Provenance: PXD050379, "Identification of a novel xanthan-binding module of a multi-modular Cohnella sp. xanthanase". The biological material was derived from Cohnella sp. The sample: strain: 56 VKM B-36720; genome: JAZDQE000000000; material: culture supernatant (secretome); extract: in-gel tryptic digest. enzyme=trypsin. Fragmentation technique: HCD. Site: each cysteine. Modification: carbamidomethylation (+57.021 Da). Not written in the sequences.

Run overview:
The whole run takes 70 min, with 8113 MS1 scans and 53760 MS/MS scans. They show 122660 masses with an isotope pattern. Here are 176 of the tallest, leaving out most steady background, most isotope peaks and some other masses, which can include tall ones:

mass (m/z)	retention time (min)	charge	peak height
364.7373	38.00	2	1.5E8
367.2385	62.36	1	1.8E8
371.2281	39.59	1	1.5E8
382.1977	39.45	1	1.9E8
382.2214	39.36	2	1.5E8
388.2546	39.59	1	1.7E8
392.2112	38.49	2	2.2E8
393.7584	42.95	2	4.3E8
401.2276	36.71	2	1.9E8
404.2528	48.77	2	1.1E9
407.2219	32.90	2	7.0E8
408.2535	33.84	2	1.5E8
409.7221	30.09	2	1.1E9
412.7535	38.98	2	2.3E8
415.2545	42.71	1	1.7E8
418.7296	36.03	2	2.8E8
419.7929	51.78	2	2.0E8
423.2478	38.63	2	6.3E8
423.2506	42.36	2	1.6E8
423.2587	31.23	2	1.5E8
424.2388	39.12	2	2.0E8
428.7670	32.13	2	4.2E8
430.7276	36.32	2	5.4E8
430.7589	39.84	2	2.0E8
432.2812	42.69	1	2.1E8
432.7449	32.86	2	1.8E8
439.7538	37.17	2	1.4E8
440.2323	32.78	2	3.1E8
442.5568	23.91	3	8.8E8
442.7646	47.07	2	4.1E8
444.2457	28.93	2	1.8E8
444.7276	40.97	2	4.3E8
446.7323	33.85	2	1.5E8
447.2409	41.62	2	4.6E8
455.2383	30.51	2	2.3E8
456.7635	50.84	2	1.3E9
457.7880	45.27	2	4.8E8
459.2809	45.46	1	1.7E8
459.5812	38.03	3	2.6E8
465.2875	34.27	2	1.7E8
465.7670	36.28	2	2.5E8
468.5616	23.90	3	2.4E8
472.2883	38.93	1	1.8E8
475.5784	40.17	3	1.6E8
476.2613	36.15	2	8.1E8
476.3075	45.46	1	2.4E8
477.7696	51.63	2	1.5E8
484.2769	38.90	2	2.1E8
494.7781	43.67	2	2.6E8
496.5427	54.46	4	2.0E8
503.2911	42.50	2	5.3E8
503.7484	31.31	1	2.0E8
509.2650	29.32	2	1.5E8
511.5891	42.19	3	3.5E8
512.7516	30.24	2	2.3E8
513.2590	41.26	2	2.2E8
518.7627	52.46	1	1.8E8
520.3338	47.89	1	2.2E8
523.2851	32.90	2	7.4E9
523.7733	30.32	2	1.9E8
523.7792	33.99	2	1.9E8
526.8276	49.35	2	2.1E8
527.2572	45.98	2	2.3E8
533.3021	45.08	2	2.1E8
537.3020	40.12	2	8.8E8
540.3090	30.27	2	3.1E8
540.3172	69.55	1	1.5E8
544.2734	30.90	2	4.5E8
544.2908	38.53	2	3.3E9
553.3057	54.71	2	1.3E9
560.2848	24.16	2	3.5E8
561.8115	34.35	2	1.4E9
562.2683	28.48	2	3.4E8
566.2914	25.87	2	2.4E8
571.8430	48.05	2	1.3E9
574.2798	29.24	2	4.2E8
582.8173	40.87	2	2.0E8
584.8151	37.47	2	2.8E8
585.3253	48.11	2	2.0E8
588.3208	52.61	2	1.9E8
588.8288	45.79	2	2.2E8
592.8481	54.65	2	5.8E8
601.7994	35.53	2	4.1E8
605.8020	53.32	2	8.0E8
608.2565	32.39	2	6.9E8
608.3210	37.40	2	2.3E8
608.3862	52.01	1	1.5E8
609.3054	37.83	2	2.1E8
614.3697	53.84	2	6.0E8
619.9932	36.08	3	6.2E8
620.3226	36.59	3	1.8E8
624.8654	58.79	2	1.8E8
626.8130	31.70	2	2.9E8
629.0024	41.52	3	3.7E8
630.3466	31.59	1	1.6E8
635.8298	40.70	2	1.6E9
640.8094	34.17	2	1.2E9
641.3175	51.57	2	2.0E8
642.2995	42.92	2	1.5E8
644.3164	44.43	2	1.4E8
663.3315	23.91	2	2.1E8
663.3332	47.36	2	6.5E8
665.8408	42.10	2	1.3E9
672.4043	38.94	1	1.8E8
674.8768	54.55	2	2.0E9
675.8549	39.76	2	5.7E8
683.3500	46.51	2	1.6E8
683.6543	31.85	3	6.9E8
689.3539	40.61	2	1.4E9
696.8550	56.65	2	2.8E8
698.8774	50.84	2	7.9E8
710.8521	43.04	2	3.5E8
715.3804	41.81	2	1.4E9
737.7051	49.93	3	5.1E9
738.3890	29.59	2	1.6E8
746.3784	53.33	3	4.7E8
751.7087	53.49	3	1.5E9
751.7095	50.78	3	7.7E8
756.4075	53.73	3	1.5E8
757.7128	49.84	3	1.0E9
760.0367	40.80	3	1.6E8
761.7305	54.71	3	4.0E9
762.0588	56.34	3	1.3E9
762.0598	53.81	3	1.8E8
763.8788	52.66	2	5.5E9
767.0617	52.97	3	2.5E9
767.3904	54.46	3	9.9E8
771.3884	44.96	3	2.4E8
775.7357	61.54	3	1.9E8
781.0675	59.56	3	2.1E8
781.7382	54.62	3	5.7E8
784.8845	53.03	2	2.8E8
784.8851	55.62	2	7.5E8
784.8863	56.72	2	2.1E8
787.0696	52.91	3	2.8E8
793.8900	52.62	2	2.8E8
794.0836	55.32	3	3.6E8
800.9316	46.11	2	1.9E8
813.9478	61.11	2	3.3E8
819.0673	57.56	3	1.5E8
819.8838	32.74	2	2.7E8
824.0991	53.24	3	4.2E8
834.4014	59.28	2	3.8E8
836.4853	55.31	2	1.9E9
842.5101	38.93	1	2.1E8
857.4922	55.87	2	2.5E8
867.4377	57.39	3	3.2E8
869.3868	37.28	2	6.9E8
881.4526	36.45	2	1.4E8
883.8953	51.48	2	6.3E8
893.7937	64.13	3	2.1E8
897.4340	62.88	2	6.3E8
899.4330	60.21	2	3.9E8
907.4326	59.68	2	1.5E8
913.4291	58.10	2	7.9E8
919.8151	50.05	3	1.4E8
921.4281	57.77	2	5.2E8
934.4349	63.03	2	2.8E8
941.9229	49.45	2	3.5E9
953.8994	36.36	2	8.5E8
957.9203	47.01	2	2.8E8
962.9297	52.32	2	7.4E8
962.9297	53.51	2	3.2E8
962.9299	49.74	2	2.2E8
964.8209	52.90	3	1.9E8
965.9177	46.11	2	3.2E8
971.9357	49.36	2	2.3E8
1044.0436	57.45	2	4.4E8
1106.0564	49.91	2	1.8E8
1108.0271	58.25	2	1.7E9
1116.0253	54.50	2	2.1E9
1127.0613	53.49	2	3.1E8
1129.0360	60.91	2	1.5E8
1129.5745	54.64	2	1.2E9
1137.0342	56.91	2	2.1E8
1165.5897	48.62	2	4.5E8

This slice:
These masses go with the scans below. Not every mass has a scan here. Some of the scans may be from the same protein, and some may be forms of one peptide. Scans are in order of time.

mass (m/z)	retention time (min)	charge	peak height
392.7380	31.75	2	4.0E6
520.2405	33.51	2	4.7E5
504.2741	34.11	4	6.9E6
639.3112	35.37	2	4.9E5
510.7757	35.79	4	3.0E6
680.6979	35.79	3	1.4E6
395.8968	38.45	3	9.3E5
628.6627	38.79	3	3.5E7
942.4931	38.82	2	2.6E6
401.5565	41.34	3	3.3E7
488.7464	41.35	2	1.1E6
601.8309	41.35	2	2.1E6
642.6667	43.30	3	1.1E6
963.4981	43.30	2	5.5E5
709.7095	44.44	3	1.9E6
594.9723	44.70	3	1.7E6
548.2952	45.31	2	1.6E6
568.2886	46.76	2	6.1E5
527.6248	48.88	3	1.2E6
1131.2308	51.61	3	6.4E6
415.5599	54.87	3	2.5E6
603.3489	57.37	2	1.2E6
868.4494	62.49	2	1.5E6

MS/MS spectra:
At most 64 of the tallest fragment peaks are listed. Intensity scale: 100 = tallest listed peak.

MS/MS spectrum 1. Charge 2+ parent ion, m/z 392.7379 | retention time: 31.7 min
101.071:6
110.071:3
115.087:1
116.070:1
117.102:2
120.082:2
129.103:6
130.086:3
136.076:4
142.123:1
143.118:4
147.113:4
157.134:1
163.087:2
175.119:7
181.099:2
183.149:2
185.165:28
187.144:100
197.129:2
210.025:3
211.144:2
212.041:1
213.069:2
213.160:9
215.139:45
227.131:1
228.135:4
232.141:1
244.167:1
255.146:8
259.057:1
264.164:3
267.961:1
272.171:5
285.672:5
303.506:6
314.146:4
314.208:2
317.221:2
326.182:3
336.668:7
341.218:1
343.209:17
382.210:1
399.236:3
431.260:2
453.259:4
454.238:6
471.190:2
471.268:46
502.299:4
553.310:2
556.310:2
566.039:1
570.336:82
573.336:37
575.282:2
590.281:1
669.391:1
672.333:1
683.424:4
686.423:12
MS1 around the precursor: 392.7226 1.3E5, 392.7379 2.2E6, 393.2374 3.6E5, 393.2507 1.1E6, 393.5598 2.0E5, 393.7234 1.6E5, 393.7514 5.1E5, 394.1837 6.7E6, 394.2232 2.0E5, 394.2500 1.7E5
Putative peptide: LTVQAPR
Estimated confidence: favoured
Annotation: 175.119 is y1, 272.171 is y2, 343.209 is y3, 471.268 is y4, 570.336 is y5, 285.672 is y5²⁺, 215.139 is b2, 314.208 is b3, 255.146 is y2-NH3, 326.182 is y3-NH3, 453.259 is y4-H2O, 454.238 is y4-NH3, 553.310 is y5-NH3, 197.129 is b2-H2O, 187.144 is a2, 228.135 is int(VQ), 101.071 is immonium Q

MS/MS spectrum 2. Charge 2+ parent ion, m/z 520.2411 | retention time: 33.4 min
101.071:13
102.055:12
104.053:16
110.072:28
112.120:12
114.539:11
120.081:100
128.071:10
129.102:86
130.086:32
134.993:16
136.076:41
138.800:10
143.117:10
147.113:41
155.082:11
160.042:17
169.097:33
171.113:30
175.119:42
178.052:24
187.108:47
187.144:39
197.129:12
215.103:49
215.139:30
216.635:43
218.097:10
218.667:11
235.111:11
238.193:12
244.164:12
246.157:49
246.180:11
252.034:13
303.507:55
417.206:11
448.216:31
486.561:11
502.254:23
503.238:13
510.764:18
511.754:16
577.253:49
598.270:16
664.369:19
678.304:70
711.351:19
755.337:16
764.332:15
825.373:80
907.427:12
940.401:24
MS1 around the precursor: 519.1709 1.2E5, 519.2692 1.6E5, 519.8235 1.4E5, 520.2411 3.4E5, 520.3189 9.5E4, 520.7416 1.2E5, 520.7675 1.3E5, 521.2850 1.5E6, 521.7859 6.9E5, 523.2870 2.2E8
Putative peptide: VDFTESDAR
Estimated confidence: secure
Annotation: 175.119 is y1, 246.157 is y2, 448.216 is y4, 577.253 is y5, 678.304 is y6, 825.373 is y7, 940.401 is y8, 215.103 is b2, 187.108 is a2, 102.055 is immonium E, 120.081 is immonium F

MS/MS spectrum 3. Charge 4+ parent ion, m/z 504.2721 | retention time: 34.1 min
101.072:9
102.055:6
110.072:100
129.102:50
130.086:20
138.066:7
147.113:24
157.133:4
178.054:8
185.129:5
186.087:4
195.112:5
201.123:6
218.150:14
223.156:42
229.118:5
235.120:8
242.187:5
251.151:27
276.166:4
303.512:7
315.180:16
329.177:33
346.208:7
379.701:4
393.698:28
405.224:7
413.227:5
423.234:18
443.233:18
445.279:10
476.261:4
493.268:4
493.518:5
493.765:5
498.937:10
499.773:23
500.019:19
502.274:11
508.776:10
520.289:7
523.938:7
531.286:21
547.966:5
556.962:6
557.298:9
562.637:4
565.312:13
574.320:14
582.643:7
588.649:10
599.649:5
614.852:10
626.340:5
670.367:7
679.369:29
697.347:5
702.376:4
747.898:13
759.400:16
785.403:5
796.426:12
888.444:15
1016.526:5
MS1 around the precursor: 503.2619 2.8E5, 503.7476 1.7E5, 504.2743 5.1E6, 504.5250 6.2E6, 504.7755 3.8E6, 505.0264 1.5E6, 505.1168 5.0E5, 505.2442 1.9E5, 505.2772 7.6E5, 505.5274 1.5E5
Putative peptide: unassigned

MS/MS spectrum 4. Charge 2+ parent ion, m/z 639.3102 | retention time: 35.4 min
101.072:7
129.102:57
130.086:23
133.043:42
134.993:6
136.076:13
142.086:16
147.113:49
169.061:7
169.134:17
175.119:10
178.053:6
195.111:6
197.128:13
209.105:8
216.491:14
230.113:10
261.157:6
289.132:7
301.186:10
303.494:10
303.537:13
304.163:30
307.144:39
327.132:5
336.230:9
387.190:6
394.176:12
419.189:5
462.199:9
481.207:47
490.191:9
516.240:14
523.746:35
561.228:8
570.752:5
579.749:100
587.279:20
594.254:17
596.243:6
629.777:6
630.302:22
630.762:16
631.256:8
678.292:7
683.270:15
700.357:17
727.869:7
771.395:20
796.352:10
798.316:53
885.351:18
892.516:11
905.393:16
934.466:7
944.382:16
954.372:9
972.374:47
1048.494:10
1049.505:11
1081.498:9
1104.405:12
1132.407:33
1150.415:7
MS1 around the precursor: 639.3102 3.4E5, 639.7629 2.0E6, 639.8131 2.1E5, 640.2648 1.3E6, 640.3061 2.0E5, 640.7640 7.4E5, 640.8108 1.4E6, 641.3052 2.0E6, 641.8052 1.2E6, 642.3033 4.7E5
Putative peptide: QTNYALAPDER
Estimated confidence: secure
Annotation: 175.119 is y1, 304.163 is y2, 419.189 is y3, 516.240 is y4, 587.279 is y5, 700.357 is y6, 771.395 is y7, 934.466 is y8, 1048.494 is y9, 230.113 is b2, 327.132 is b3-NH3, 490.191 is b4-NH3, 561.228 is b5-NH3, 101.072 is a1, 630.302 is precursor-H2O²⁺, 136.076 is immonium Y, 1049.505 is y9 13C

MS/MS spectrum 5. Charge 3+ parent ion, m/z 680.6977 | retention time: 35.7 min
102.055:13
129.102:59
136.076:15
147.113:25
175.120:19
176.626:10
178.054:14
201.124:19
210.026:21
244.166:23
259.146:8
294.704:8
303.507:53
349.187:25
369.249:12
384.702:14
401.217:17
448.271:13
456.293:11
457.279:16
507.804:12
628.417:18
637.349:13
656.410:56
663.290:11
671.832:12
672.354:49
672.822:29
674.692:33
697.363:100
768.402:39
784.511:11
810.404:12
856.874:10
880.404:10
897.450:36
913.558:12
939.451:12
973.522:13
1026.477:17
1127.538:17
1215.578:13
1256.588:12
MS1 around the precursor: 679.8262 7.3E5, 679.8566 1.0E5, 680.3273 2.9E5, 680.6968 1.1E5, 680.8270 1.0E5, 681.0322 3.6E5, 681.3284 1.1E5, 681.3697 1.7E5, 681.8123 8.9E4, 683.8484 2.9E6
Putative peptide: RVSLSIKETEEAPAQPER
Estimated confidence: secure
Annotation: 175.120 is y1, 401.217 is y3, 697.363 is y6, 349.187 is y6²⁺, 768.402 is y7, 384.702 is y7²⁺, 897.450 is y8, 1026.477 is y9, 1127.538 is y10, 1256.588 is y11, 456.293 is b4, 656.410 is b6, 784.511 is b7, 913.558 is b8, 457.279 is b8²⁺, 507.804 is b9²⁺, 672.354 is b12²⁺, 880.404 is y8-NH3, 448.271 is b8-H2O²⁺, 628.417 is a6, 674.692 is precursor-H2O³⁺, 201.124 is int(SL), 102.055 is immonium E

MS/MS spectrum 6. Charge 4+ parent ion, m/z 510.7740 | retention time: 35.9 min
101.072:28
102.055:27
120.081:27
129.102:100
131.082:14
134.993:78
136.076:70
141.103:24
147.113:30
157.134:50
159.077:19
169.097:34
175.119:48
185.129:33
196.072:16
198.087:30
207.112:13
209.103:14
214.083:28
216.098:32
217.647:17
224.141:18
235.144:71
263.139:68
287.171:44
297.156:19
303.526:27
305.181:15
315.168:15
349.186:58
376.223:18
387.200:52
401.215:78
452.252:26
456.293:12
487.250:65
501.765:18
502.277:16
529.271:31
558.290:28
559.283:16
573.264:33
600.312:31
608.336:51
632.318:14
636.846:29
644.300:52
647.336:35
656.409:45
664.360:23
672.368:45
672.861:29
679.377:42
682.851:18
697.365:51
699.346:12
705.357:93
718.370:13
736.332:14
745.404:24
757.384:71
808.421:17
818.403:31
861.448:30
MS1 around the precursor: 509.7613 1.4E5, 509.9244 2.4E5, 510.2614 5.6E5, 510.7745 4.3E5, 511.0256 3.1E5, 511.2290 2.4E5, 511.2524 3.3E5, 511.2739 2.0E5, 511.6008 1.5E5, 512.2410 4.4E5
The same neutral mass as scan 5, in a different charge state and at about the same time. Shared peaks include that scan's b4, b6, b12²⁺, y1, y3, y6 and y6²⁺.
Putative peptide: RVSLSIKETEEAPAQPER
Estimated confidence: secure
Annotation: 175.119 is y1, 401.215 is y3, 529.271 is y4, 600.312 is y5, 697.365 is y6, 349.186 is y6²⁺, 456.293 is b4, 656.409 is b6, 636.846 is b11²⁺, 672.368 is b12²⁺, 101.072 is immonium Q, 102.055 is immonium E

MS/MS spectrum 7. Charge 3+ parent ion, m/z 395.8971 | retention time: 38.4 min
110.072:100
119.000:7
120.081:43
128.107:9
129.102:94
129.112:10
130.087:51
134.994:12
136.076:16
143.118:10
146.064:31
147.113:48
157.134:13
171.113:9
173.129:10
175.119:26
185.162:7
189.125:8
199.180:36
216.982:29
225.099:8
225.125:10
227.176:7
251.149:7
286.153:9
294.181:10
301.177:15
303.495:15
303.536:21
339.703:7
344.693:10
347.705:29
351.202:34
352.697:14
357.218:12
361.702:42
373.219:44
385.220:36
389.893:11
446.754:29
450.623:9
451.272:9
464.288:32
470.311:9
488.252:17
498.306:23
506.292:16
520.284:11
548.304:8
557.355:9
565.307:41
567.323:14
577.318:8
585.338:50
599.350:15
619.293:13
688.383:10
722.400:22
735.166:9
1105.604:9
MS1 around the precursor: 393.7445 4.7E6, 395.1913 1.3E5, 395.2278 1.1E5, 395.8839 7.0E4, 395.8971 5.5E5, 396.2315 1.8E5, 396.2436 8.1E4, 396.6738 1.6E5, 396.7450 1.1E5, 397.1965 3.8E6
Putative peptide: REVLSHLGFK
Estimated confidence: secure
Annotation: 147.113 is y1, 294.181 is y2, 351.202 is y3, 464.288 is y4, 301.177 is y5²⁺, 688.383 is y6, 344.693 is y6²⁺, 286.153 is b2, 385.220 is b3, 498.306 is b4, 585.338 is b5, 722.400 is b6, 361.702 is b6²⁺, 446.754 is b8²⁺, 520.284 is b9²⁺, 129.102 is y1-H2O, 130.087 is y1-NH3, 506.292 is y9-H2O²⁺, 567.323 is b5-H2O, 352.697 is b6-H2O²⁺, 129.112 is a1, 470.311 is a4, 389.893 is precursor-H2O³⁺, 143.118 is int(LG-CO), 171.113 is int(LG), 225.099 is int(SH), 251.149 is int(HL), 110.072 is immonium H, 120.081 is immonium F

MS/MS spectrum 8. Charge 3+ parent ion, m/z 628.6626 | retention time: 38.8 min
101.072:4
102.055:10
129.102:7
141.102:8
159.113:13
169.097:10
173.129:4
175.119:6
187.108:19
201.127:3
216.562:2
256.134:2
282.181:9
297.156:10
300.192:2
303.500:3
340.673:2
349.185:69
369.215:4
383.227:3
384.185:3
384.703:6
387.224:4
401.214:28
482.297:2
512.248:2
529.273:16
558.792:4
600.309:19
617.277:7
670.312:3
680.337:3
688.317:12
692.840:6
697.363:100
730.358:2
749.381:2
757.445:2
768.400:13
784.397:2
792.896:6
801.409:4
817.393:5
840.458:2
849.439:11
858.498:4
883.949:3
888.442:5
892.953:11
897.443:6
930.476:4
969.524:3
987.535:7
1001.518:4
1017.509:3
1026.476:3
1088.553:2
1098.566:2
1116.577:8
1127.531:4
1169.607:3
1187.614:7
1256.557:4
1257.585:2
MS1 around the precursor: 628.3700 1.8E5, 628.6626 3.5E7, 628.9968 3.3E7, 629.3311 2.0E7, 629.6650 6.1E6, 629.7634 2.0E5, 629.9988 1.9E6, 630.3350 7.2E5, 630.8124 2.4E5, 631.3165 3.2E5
Against scan 6, this peptide measures about 156.10 Da lighter. Shared peaks include that scan's y1, y3, y4, y5, y6 and y6²⁺. Moved by the same mass, divided by the ion's charge: scan 6's b4 to 300.192 (b3 here), b11²⁺ to 558.792 (b10²⁺ here).
Putative peptide: VSLSIKETEEAPAQPER
Estimated confidence: secure
Annotation: 175.119 is y1, 401.214 is y3, 529.273 is y4, 600.309 is y5, 697.363 is y6, 349.185 is y6²⁺, 768.400 is y7, 384.703 is y7²⁺, 897.443 is y8, 1026.476 is y9, 1127.531 is y10, 692.840 is y12²⁺, 749.381 is y13²⁺, 792.896 is y14²⁺, 849.439 is y15²⁺, 892.953 is y16²⁺, 187.108 is b2, 300.192 is b3, 387.224 is b4, 757.445 is b7, 858.498 is b8, 987.535 is b9, 1116.577 is b10, 558.792 is b10²⁺, 1187.614 is b11, 384.185 is y3-NH3, 512.248 is y4-NH3, 256.134 is y4-H2O²⁺, 680.337 is y6-NH3, 340.673 is y6-NH3²⁺, 883.949 is y16-H2O²⁺, 169.097 is b2-H2O, 282.181 is b3-H2O, 369.215 is b4-H2O, 482.297 is b5-H2O, 969.524 is b9-H2O, 1098.566 is b10-H2O, 1169.607 is b11-H2O, 159.113 is a2, 297.156 is int(PAQ), 101.072 is immonium Q, 102.055 is immonium E

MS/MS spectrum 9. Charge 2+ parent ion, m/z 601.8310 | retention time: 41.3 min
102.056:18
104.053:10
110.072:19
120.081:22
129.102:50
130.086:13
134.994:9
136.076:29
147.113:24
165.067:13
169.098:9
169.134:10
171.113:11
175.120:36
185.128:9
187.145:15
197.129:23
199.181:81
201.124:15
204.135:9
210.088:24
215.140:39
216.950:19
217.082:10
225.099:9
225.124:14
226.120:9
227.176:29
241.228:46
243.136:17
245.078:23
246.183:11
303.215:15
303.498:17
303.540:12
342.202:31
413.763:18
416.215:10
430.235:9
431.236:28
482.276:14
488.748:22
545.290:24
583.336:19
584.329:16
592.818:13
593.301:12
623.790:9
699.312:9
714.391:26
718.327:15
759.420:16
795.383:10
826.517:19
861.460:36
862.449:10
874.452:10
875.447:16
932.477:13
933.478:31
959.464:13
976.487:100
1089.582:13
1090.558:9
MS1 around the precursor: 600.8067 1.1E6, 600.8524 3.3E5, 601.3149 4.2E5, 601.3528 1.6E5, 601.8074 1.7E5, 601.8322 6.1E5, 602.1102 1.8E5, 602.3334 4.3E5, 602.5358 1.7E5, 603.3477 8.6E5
Putative peptide: ILDFNPAEKR
Estimated confidence: secure
Annotation: 175.120 is y1, 303.215 is y2, 714.391 is y6, 861.460 is y7, 431.236 is y7²⁺, 976.487 is y8, 488.748 is y8²⁺, 1089.582 is y9, 545.290 is y9²⁺, 227.176 is b2, 342.202 is b3, 959.464 is y8-NH3, 199.181 is a2, 102.056 is immonium E, 120.081 is immonium F

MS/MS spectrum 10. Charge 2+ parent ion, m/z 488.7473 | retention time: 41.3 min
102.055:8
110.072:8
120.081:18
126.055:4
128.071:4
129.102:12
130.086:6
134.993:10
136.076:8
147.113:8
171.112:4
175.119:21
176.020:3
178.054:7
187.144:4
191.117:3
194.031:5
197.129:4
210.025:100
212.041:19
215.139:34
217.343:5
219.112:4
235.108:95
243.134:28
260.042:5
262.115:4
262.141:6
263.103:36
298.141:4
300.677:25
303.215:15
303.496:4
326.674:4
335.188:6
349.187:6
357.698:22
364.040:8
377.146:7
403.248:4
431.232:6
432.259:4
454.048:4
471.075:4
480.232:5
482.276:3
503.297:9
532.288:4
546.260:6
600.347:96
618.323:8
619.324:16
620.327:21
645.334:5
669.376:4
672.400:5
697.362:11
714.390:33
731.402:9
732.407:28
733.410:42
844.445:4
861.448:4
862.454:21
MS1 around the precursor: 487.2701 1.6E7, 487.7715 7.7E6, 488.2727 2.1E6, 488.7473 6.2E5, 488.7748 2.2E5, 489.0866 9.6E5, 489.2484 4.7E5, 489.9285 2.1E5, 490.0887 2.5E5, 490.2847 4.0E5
Compared with scan 9, this peptide measures about 226.17 Da lighter. The two peak together, so the shorter may have broken off the longer in the ion source. The peaks in common include that scan's y1, y2, y6 and y7²⁺.
Putative peptide: DFNPAEKR
Estimated confidence: secure
Annotation: 175.119 is y1, 303.215 is y2, 432.259 is y3, 503.297 is y4, 600.347 is y5, 300.677 is y5²⁺, 714.390 is y6, 357.698 is y6²⁺, 431.232 is y7²⁺, 263.103 is b2, 377.146 is b3, 697.362 is y6-NH3, 349.187 is y6-NH3²⁺, 235.108 is a2, 480.232 is precursor-NH3²⁺, 298.141 is int(PAE), 102.055 is immonium E, 120.081 is immonium F

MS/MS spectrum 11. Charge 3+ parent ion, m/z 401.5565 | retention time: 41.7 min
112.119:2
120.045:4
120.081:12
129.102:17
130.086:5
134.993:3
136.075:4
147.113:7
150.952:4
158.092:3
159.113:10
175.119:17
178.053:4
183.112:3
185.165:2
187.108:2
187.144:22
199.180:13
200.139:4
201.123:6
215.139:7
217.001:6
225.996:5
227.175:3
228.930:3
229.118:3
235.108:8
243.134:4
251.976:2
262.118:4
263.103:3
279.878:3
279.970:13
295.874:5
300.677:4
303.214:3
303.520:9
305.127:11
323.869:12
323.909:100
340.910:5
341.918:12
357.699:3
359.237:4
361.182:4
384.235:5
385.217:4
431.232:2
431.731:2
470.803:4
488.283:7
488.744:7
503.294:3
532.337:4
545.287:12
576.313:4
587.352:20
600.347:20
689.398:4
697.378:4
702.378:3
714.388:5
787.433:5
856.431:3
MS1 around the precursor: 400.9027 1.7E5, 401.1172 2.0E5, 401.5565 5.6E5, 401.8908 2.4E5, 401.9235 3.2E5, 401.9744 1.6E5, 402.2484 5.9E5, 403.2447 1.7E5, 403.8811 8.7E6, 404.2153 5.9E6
Same neutral mass as scan 9, in a different charge state and at about the same time. The peaks in common include that scan's b2, y1, y2, y6, y7²⁺, y8²⁺ and y9²⁺.
Putative peptide: ILDFNPAEKR
Estimated confidence: secure
Annotation: 175.119 is y1, 303.214 is y2, 503.294 is y4, 600.347 is y5, 300.677 is y5²⁺, 714.388 is y6, 357.699 is y6²⁺, 431.232 is y7²⁺, 488.744 is y8²⁺, 545.287 is y9²⁺, 227.175 is b2, 158.092 is y1-NH3, 199.180 is a2, 120.081 is immonium F, 431.731 is y7²⁺ 13C

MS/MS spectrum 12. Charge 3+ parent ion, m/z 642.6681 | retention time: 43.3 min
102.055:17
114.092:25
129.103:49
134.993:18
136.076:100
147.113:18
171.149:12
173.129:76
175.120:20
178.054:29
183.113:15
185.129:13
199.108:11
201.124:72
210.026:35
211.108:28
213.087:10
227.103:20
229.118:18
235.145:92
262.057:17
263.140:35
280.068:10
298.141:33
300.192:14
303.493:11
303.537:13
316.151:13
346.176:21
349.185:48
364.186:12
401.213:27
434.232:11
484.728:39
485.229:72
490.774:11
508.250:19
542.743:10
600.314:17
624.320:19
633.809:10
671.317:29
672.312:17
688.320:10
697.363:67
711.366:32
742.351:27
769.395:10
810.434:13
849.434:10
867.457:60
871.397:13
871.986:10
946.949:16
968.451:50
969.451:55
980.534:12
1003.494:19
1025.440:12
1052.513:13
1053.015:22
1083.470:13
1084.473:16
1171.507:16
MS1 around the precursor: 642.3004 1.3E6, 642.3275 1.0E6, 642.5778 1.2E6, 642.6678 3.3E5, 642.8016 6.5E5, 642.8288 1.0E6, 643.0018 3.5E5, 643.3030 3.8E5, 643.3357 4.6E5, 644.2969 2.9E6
Putative peptide: (+42.01)-VSLSIKETEEAPAQPER
Estimated confidence: outside chance
Annotation: 175.120 is y1, 401.213 is y3, 600.314 is y5, 697.363 is y6, 349.185 is y6²⁺, 849.434 is y15²⁺, 229.118 is b2, 211.108 is b2-H2O, 114.092 is a1, 201.124 is a2, 102.055 is immonium E

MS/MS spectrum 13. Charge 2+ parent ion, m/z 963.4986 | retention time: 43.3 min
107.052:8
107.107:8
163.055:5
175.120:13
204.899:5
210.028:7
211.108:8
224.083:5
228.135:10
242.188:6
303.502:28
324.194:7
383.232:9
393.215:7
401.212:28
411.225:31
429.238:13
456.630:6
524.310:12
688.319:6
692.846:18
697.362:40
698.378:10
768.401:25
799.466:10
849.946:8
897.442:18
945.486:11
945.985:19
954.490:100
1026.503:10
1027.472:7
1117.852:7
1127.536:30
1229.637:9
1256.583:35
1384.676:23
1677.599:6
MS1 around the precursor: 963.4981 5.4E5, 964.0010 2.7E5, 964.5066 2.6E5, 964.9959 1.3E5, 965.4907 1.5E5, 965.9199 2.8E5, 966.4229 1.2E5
Against scan 8, this peptide measures about 42.02 Da heavier. Recurring here: that scan's y1, y3, y6, y7, y8, y10 and y12²⁺. Shifted by that mass: scan 8's b4 to 429.238, b7 to 799.466, b11 to 1229.637.
Putative peptide: (+42.01)-VSLSIKETEEAPAQPER
Estimated confidence: probable
Annotation: 175.120 is y1, 401.212 is y3, 697.362 is y6, 768.401 is y7, 897.442 is y8, 1026.503 is y9, 1127.536 is y10, 1256.583 is y11, 1384.676 is y12, 692.846 is y12²⁺, 429.238 is b4, 799.466 is b7, 1229.637 is b11, 211.108 is b2-H2O, 324.194 is b3-H2O, 411.225 is b4-H2O, 524.310 is b5-H2O, 954.490 is precursor-H2O²⁺, 242.188 is int(IK)

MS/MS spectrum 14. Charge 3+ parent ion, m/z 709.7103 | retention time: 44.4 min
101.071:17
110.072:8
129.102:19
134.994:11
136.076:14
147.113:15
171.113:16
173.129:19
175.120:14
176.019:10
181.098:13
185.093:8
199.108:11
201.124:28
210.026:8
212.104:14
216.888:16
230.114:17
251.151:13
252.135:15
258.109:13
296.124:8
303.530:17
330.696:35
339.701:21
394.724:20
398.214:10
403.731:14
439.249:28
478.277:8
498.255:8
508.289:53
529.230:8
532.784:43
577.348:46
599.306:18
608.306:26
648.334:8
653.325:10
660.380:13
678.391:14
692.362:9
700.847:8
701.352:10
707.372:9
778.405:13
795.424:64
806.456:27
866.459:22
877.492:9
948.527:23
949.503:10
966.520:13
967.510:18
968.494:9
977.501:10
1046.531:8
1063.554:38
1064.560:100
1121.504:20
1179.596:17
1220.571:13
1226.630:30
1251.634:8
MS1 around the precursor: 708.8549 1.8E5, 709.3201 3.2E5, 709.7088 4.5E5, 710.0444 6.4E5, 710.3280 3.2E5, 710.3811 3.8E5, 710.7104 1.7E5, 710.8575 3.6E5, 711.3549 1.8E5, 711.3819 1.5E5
Putative peptide: none found

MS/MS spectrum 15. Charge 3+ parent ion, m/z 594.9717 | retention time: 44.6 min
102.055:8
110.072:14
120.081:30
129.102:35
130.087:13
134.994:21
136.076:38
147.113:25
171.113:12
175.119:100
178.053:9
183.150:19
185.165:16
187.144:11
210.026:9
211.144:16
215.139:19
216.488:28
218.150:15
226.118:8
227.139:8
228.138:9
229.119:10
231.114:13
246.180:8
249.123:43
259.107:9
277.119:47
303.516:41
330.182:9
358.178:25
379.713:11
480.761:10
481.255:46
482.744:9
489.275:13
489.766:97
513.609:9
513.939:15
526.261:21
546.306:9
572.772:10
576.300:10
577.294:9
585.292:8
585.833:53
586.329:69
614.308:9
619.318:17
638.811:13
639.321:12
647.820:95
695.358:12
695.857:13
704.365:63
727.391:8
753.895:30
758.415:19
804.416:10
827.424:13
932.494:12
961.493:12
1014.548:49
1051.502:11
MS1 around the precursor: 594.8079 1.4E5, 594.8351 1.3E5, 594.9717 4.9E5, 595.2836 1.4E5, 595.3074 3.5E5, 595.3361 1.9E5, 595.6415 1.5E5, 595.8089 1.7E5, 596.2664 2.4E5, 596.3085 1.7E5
Putative peptide: EFVLGSVSHNVMQHAK
Estimated confidence: secure
Annotation: 147.113 is y1, 218.150 is y2, 614.308 is y5, 827.424 is y7, 482.744 is y8²⁺, 1051.502 is y9, 526.261 is y9²⁺, 619.318 is y11²⁺, 647.820 is y12²⁺, 704.365 is y13²⁺, 753.895 is y14²⁺, 277.119 is b2, 489.275 is b4, 129.102 is y1-H2O, 130.087 is y1-NH3, 638.811 is y12-H2O²⁺, 695.358 is y13-H2O²⁺, 695.857 is y13-NH3²⁺, 259.107 is b2-H2O, 358.178 is b3-H2O, 576.300 is b11-H2O²⁺, 102.055 is a1, 249.123 is a2, 110.072 is immonium H, 120.081 is immonium F

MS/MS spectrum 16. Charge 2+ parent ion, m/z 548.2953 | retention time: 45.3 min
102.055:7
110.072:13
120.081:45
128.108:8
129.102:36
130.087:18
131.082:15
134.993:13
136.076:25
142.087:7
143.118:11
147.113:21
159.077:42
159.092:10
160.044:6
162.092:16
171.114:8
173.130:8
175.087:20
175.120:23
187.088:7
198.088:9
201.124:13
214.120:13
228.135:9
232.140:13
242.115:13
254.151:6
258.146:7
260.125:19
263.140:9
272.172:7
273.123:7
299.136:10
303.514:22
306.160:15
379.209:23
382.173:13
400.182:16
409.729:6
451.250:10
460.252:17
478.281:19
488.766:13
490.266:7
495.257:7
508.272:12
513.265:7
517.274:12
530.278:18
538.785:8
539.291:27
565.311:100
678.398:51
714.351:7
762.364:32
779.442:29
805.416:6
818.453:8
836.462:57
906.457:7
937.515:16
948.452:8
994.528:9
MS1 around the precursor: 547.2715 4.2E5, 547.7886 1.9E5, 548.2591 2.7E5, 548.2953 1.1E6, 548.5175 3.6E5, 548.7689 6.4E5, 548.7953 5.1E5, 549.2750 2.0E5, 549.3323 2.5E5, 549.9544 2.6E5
Putative peptide: TGTGTLSVFGR
Estimated confidence: uncertain
Competing matches: TGTGTISVFGR, uncertain
These differ only by I and L, which have the same mass.
Annotation for the leading candidate: 175.120 is y1, 232.140 is y2, 379.209 is y3, 478.281 is y4, 565.311 is y5, 678.398 is y6, 779.442 is y7, 836.462 is y8, 937.515 is y9, 994.528 is y10, 159.077 is b2, 260.125 is b3, 818.453 is y8-H2O, 409.729 is y8-H2O²⁺, 460.252 is y9-H2O²⁺, 488.766 is y10-H2O²⁺, 242.115 is b3-H2O, 299.136 is b4-H2O, 400.182 is b5-H2O, 513.265 is b6-H2O, 131.082 is a2, 539.291 is precursor-H2O²⁺, 173.130 is int(LS-CO), 201.124 is int(LS), 120.081 is immonium F

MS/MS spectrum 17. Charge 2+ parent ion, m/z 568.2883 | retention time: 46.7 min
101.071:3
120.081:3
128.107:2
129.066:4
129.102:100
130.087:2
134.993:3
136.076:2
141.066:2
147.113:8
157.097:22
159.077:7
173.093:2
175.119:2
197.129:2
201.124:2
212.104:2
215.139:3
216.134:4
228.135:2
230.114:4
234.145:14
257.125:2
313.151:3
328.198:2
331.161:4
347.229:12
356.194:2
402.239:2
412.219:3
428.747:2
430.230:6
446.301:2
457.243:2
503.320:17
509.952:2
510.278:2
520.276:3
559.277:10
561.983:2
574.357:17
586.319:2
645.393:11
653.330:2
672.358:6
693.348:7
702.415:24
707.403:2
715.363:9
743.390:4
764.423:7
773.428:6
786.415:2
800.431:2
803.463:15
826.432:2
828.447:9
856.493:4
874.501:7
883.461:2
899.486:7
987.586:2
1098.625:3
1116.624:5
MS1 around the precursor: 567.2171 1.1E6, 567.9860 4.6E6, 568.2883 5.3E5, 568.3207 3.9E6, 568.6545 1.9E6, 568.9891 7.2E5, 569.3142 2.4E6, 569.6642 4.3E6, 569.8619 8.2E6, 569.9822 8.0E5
Putative peptide: QGASVGQFWR
Estimated confidence: probable
Annotation: 175.119 is y1, 693.348 is y5, 257.125 is b3, 101.071 is a1, 559.277 is precursor-H2O²⁺, 120.081 is immonium F

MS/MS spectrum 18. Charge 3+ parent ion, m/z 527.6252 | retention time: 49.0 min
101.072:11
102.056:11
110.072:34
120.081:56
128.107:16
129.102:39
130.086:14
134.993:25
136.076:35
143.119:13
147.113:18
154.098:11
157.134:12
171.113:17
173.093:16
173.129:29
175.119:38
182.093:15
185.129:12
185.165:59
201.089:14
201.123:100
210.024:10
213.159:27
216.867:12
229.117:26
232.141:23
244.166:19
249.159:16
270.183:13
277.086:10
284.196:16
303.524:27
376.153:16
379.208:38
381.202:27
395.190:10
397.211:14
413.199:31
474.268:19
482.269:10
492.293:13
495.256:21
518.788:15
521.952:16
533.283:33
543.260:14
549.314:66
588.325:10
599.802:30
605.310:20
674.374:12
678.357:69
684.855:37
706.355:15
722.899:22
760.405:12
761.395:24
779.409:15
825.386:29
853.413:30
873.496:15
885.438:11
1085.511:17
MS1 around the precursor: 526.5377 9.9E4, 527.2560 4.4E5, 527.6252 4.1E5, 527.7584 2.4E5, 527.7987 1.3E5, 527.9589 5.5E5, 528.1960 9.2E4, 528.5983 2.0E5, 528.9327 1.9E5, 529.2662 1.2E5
Putative peptide: VLGLLAETNHPNFR
Estimated confidence: secure
Annotation: 175.119 is y1, 533.283 is y4, 885.438 is y7, 1085.511 is y9, 543.260 is y9²⁺, 599.802 is y10²⁺, 684.855 is y12²⁺, 213.159 is b2, 270.183 is b3, 185.165 is a2, 521.952 is precursor-NH3³⁺, 284.196 is int(LGL), 102.056 is immonium E, 110.072 is immonium H, 120.081 is immonium F

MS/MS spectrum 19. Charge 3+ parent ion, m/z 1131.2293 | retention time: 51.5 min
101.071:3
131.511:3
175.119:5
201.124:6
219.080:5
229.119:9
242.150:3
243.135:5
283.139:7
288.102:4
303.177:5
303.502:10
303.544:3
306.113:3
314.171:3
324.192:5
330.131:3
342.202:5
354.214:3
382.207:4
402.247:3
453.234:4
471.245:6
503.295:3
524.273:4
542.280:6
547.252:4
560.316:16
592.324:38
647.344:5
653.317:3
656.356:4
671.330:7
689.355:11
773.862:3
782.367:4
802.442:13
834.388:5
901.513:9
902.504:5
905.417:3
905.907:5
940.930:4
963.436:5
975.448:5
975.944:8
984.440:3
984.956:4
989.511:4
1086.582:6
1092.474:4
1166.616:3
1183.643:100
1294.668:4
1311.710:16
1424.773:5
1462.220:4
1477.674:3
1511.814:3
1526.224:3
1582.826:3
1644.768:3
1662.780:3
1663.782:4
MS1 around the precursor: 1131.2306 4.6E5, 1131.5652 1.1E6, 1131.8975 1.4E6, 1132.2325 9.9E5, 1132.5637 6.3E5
Putative peptide: EVLEAEYEAQKQSVM(+15.99)ESLQPGQVLEGTVQR
Estimated confidence: secure
Annotation: 175.119 is y1, 303.177 is y2, 402.247 is y3, 503.295 is y4, 560.316 is y5, 689.355 is y6, 802.442 is y7, 901.513 is y8, 1086.582 is y10, 1183.643 is y11, 592.324 is y11²⁺, 1311.710 is y12, 656.356 is y12²⁺, 1424.773 is y13, 1511.814 is y14, 229.119 is b2, 342.202 is b3, 471.245 is b4, 542.280 is b5, 671.330 is b6, 834.388 is b7, 963.436 is b8, 940.930 is b16²⁺, 984.440 is b17²⁺, 1166.616 is y11-NH3, 1294.668 is y12-NH3, 647.344 is y12-H2O²⁺, 324.192 is b3-H2O, 453.234 is b4-H2O, 524.273 is b5-H2O, 653.317 is b6-H2O, 975.448 is b17-H2O²⁺, 975.944 is b17-NH3²⁺, 201.124 is a2, 242.150 is int(LQ), 243.135 is int(LE), 283.139 is int(QPG), 314.171 is int(LEA), 330.131 is int(EAE), 382.207 is int(PGQV), 101.071 is immonium Q

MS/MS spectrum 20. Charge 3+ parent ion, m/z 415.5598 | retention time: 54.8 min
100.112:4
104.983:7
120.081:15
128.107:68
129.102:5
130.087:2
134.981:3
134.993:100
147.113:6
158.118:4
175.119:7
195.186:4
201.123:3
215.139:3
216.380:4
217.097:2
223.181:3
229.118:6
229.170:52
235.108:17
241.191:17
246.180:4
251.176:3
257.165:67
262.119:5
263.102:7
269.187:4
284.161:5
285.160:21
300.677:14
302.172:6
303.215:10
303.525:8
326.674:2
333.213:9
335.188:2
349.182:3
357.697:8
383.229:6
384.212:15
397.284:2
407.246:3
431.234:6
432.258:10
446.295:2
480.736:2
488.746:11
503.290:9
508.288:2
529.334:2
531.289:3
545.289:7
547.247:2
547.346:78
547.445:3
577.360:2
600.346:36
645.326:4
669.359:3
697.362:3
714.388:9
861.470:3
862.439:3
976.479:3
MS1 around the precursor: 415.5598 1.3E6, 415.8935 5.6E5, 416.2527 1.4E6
Compared with scan 11, this peptide measures about 42.01 Da heavier. Shared peaks include that scan's y4, y5, y5²⁺, y6, y6²⁺, y7²⁺, y8²⁺ and y9²⁺. Moved by the same mass: scan 11's b2 to 269.187.
Putative peptide: (+42.01)-ILDFNPAEKR
Estimated confidence: probable
Annotation: 175.119 is y1, 303.215 is y2, 432.258 is y3, 503.290 is y4, 600.346 is y5, 300.677 is y5²⁺, 714.388 is y6, 357.697 is y6²⁺, 861.470 is y7, 431.234 is y7²⁺, 976.479 is y8, 488.746 is y8²⁺, 545.289 is y9²⁺, 269.187 is b2, 384.212 is b3, 531.289 is b4, 645.326 is b5, 697.362 is y6-NH3, 349.182 is y6-NH3²⁺, 251.176 is b2-H2O, 128.107 is a1, 241.191 is a2, 120.081 is immonium F

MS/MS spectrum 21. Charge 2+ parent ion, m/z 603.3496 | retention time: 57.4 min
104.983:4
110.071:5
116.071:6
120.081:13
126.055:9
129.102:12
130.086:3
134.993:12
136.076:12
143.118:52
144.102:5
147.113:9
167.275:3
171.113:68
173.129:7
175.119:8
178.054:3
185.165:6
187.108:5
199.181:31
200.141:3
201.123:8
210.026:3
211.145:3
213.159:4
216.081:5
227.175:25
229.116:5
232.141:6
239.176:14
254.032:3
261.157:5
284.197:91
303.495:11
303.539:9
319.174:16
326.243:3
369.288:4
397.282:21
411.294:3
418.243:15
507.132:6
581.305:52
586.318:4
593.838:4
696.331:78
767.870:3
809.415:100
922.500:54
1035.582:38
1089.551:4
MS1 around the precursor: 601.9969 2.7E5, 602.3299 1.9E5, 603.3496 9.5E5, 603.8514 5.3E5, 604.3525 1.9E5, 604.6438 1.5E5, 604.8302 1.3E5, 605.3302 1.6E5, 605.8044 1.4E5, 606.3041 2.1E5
Putative peptide: AVLLLDYVSGR
Estimated confidence: secure
Annotation: 175.119 is y1, 232.141 is y2, 319.174 is y3, 418.243 is y4, 581.305 is y5, 696.331 is y6, 809.415 is y7, 922.500 is y8, 1035.582 is y9, 171.113 is b2, 284.197 is b3, 397.282 is b4, 143.118 is a2, 369.288 is a4, 185.165 is int(VL-CO), 187.108 is int(VS), 199.181 is int(LL-CO), 201.123 is int(LD-CO), 213.159 is int(VL), 227.175 is int(LL), 229.116 is int(LD), 326.243 is int(VLL), 136.076 is immonium Y

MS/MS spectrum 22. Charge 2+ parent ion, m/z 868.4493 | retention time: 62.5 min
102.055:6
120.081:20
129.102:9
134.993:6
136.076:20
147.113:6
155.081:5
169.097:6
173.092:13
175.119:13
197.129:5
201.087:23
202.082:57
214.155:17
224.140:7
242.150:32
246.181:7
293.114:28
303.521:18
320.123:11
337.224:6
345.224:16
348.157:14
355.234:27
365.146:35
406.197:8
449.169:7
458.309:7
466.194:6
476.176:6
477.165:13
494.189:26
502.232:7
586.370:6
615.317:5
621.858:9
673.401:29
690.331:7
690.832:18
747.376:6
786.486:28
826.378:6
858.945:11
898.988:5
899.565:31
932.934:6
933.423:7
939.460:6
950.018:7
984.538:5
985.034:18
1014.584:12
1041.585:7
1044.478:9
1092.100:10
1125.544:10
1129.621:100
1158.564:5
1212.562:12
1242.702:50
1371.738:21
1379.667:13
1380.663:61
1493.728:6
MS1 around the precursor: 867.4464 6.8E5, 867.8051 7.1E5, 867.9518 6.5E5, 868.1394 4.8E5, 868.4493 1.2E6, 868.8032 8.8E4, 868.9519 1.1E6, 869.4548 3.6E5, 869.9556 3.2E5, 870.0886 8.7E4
Putative peptide: unknown

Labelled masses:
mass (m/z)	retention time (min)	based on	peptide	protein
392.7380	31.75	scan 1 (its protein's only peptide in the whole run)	LTVQAPR (uncertain)	alpha-L-rhamnosidase (A0ABT6TKI3), if the peptide is right (rests on one peptide)
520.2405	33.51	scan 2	VDFTESDAR	Uncharacterized protein (A0ABT6TBZ0)
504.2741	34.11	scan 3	unlabelled	-
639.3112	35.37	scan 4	QTNYALAPDER	Uncharacterized protein (A0ABT6TBZ0)
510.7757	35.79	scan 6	RVSLSIKETEEAPAQPER	rpsA
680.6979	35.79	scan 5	RVSLSIKETEEAPAQPER	rpsA
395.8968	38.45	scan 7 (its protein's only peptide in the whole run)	REVLSHLGFK	GNAT family N-acetyltransferase (A0ABT6TI67) (rests on one peptide)
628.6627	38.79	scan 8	VSLSIKETEEAPAQPER	rpsA
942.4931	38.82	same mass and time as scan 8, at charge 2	VSLSIKETEEAPAQPER	rpsA
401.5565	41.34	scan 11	ILDFNPAEKR	rpsA
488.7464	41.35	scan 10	DFNPAEKR	rpsA
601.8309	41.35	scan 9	ILDFNPAEKR	rpsA
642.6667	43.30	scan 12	(+42.01)-VSLSIKETEEAPAQPER (only a guess)	rpsA, if the peptide is right
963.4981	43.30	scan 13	(+42.01)-VSLSIKETEEAPAQPER	rpsA
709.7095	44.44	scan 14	unlabelled	-
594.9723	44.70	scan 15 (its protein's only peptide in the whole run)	EFVLGSVSHNVMQHAK	Universal stress protein (A0ABT6TG41) (rests on one peptide)
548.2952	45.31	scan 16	TGTGTLSVFGR (I or L uncertain)	thyA
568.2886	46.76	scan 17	QGASVGQFWR	Sugar phosphate isomerase/epimerase family protein (A0ABT6TCF2)
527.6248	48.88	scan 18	VLGLLAETNHPNFR	Sugar phosphate isomerase/epimerase family protein (A0ABT6TCF2)
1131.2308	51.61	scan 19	EVLEAEYEAQKQSVM(+15.99)ESLQPGQVLEGTVQR	rpsA
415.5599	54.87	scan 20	(+42.01)-ILDFNPAEKR	rpsA
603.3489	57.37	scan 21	AVLLLDYVSGR	Uncharacterized protein (A0ABT6TBZ0)
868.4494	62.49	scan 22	unlabelled	-

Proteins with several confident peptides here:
- Scans 2, 4 and 21: 3 peptides of Uncharacterized protein (KB449_00765, A0ABT6TBZ0, Cohnella hashimotonis). These scans cover residues 106-114, 264-274 and 788-798 of its 851 residues.
- Scans 5, 6, 8, 9, 10, 11, 13, 19 and 20: 5 peptides of 30S ribosomal protein S1 (rpsA, A0ABT6THN4, Cohnella hashimotonis). These scans cover residues 192-221 and 351-377 of its 413 residues. Scan 12 may belong here too.
- Scans 17 and 18: 2 peptides of Sugar phosphate isomerase/epimerase family protein (KB449_03410, A0ABT6TCF2, Cohnella hashimotonis). These scans cover residues 112-121 and 159-172 of its 284 residues.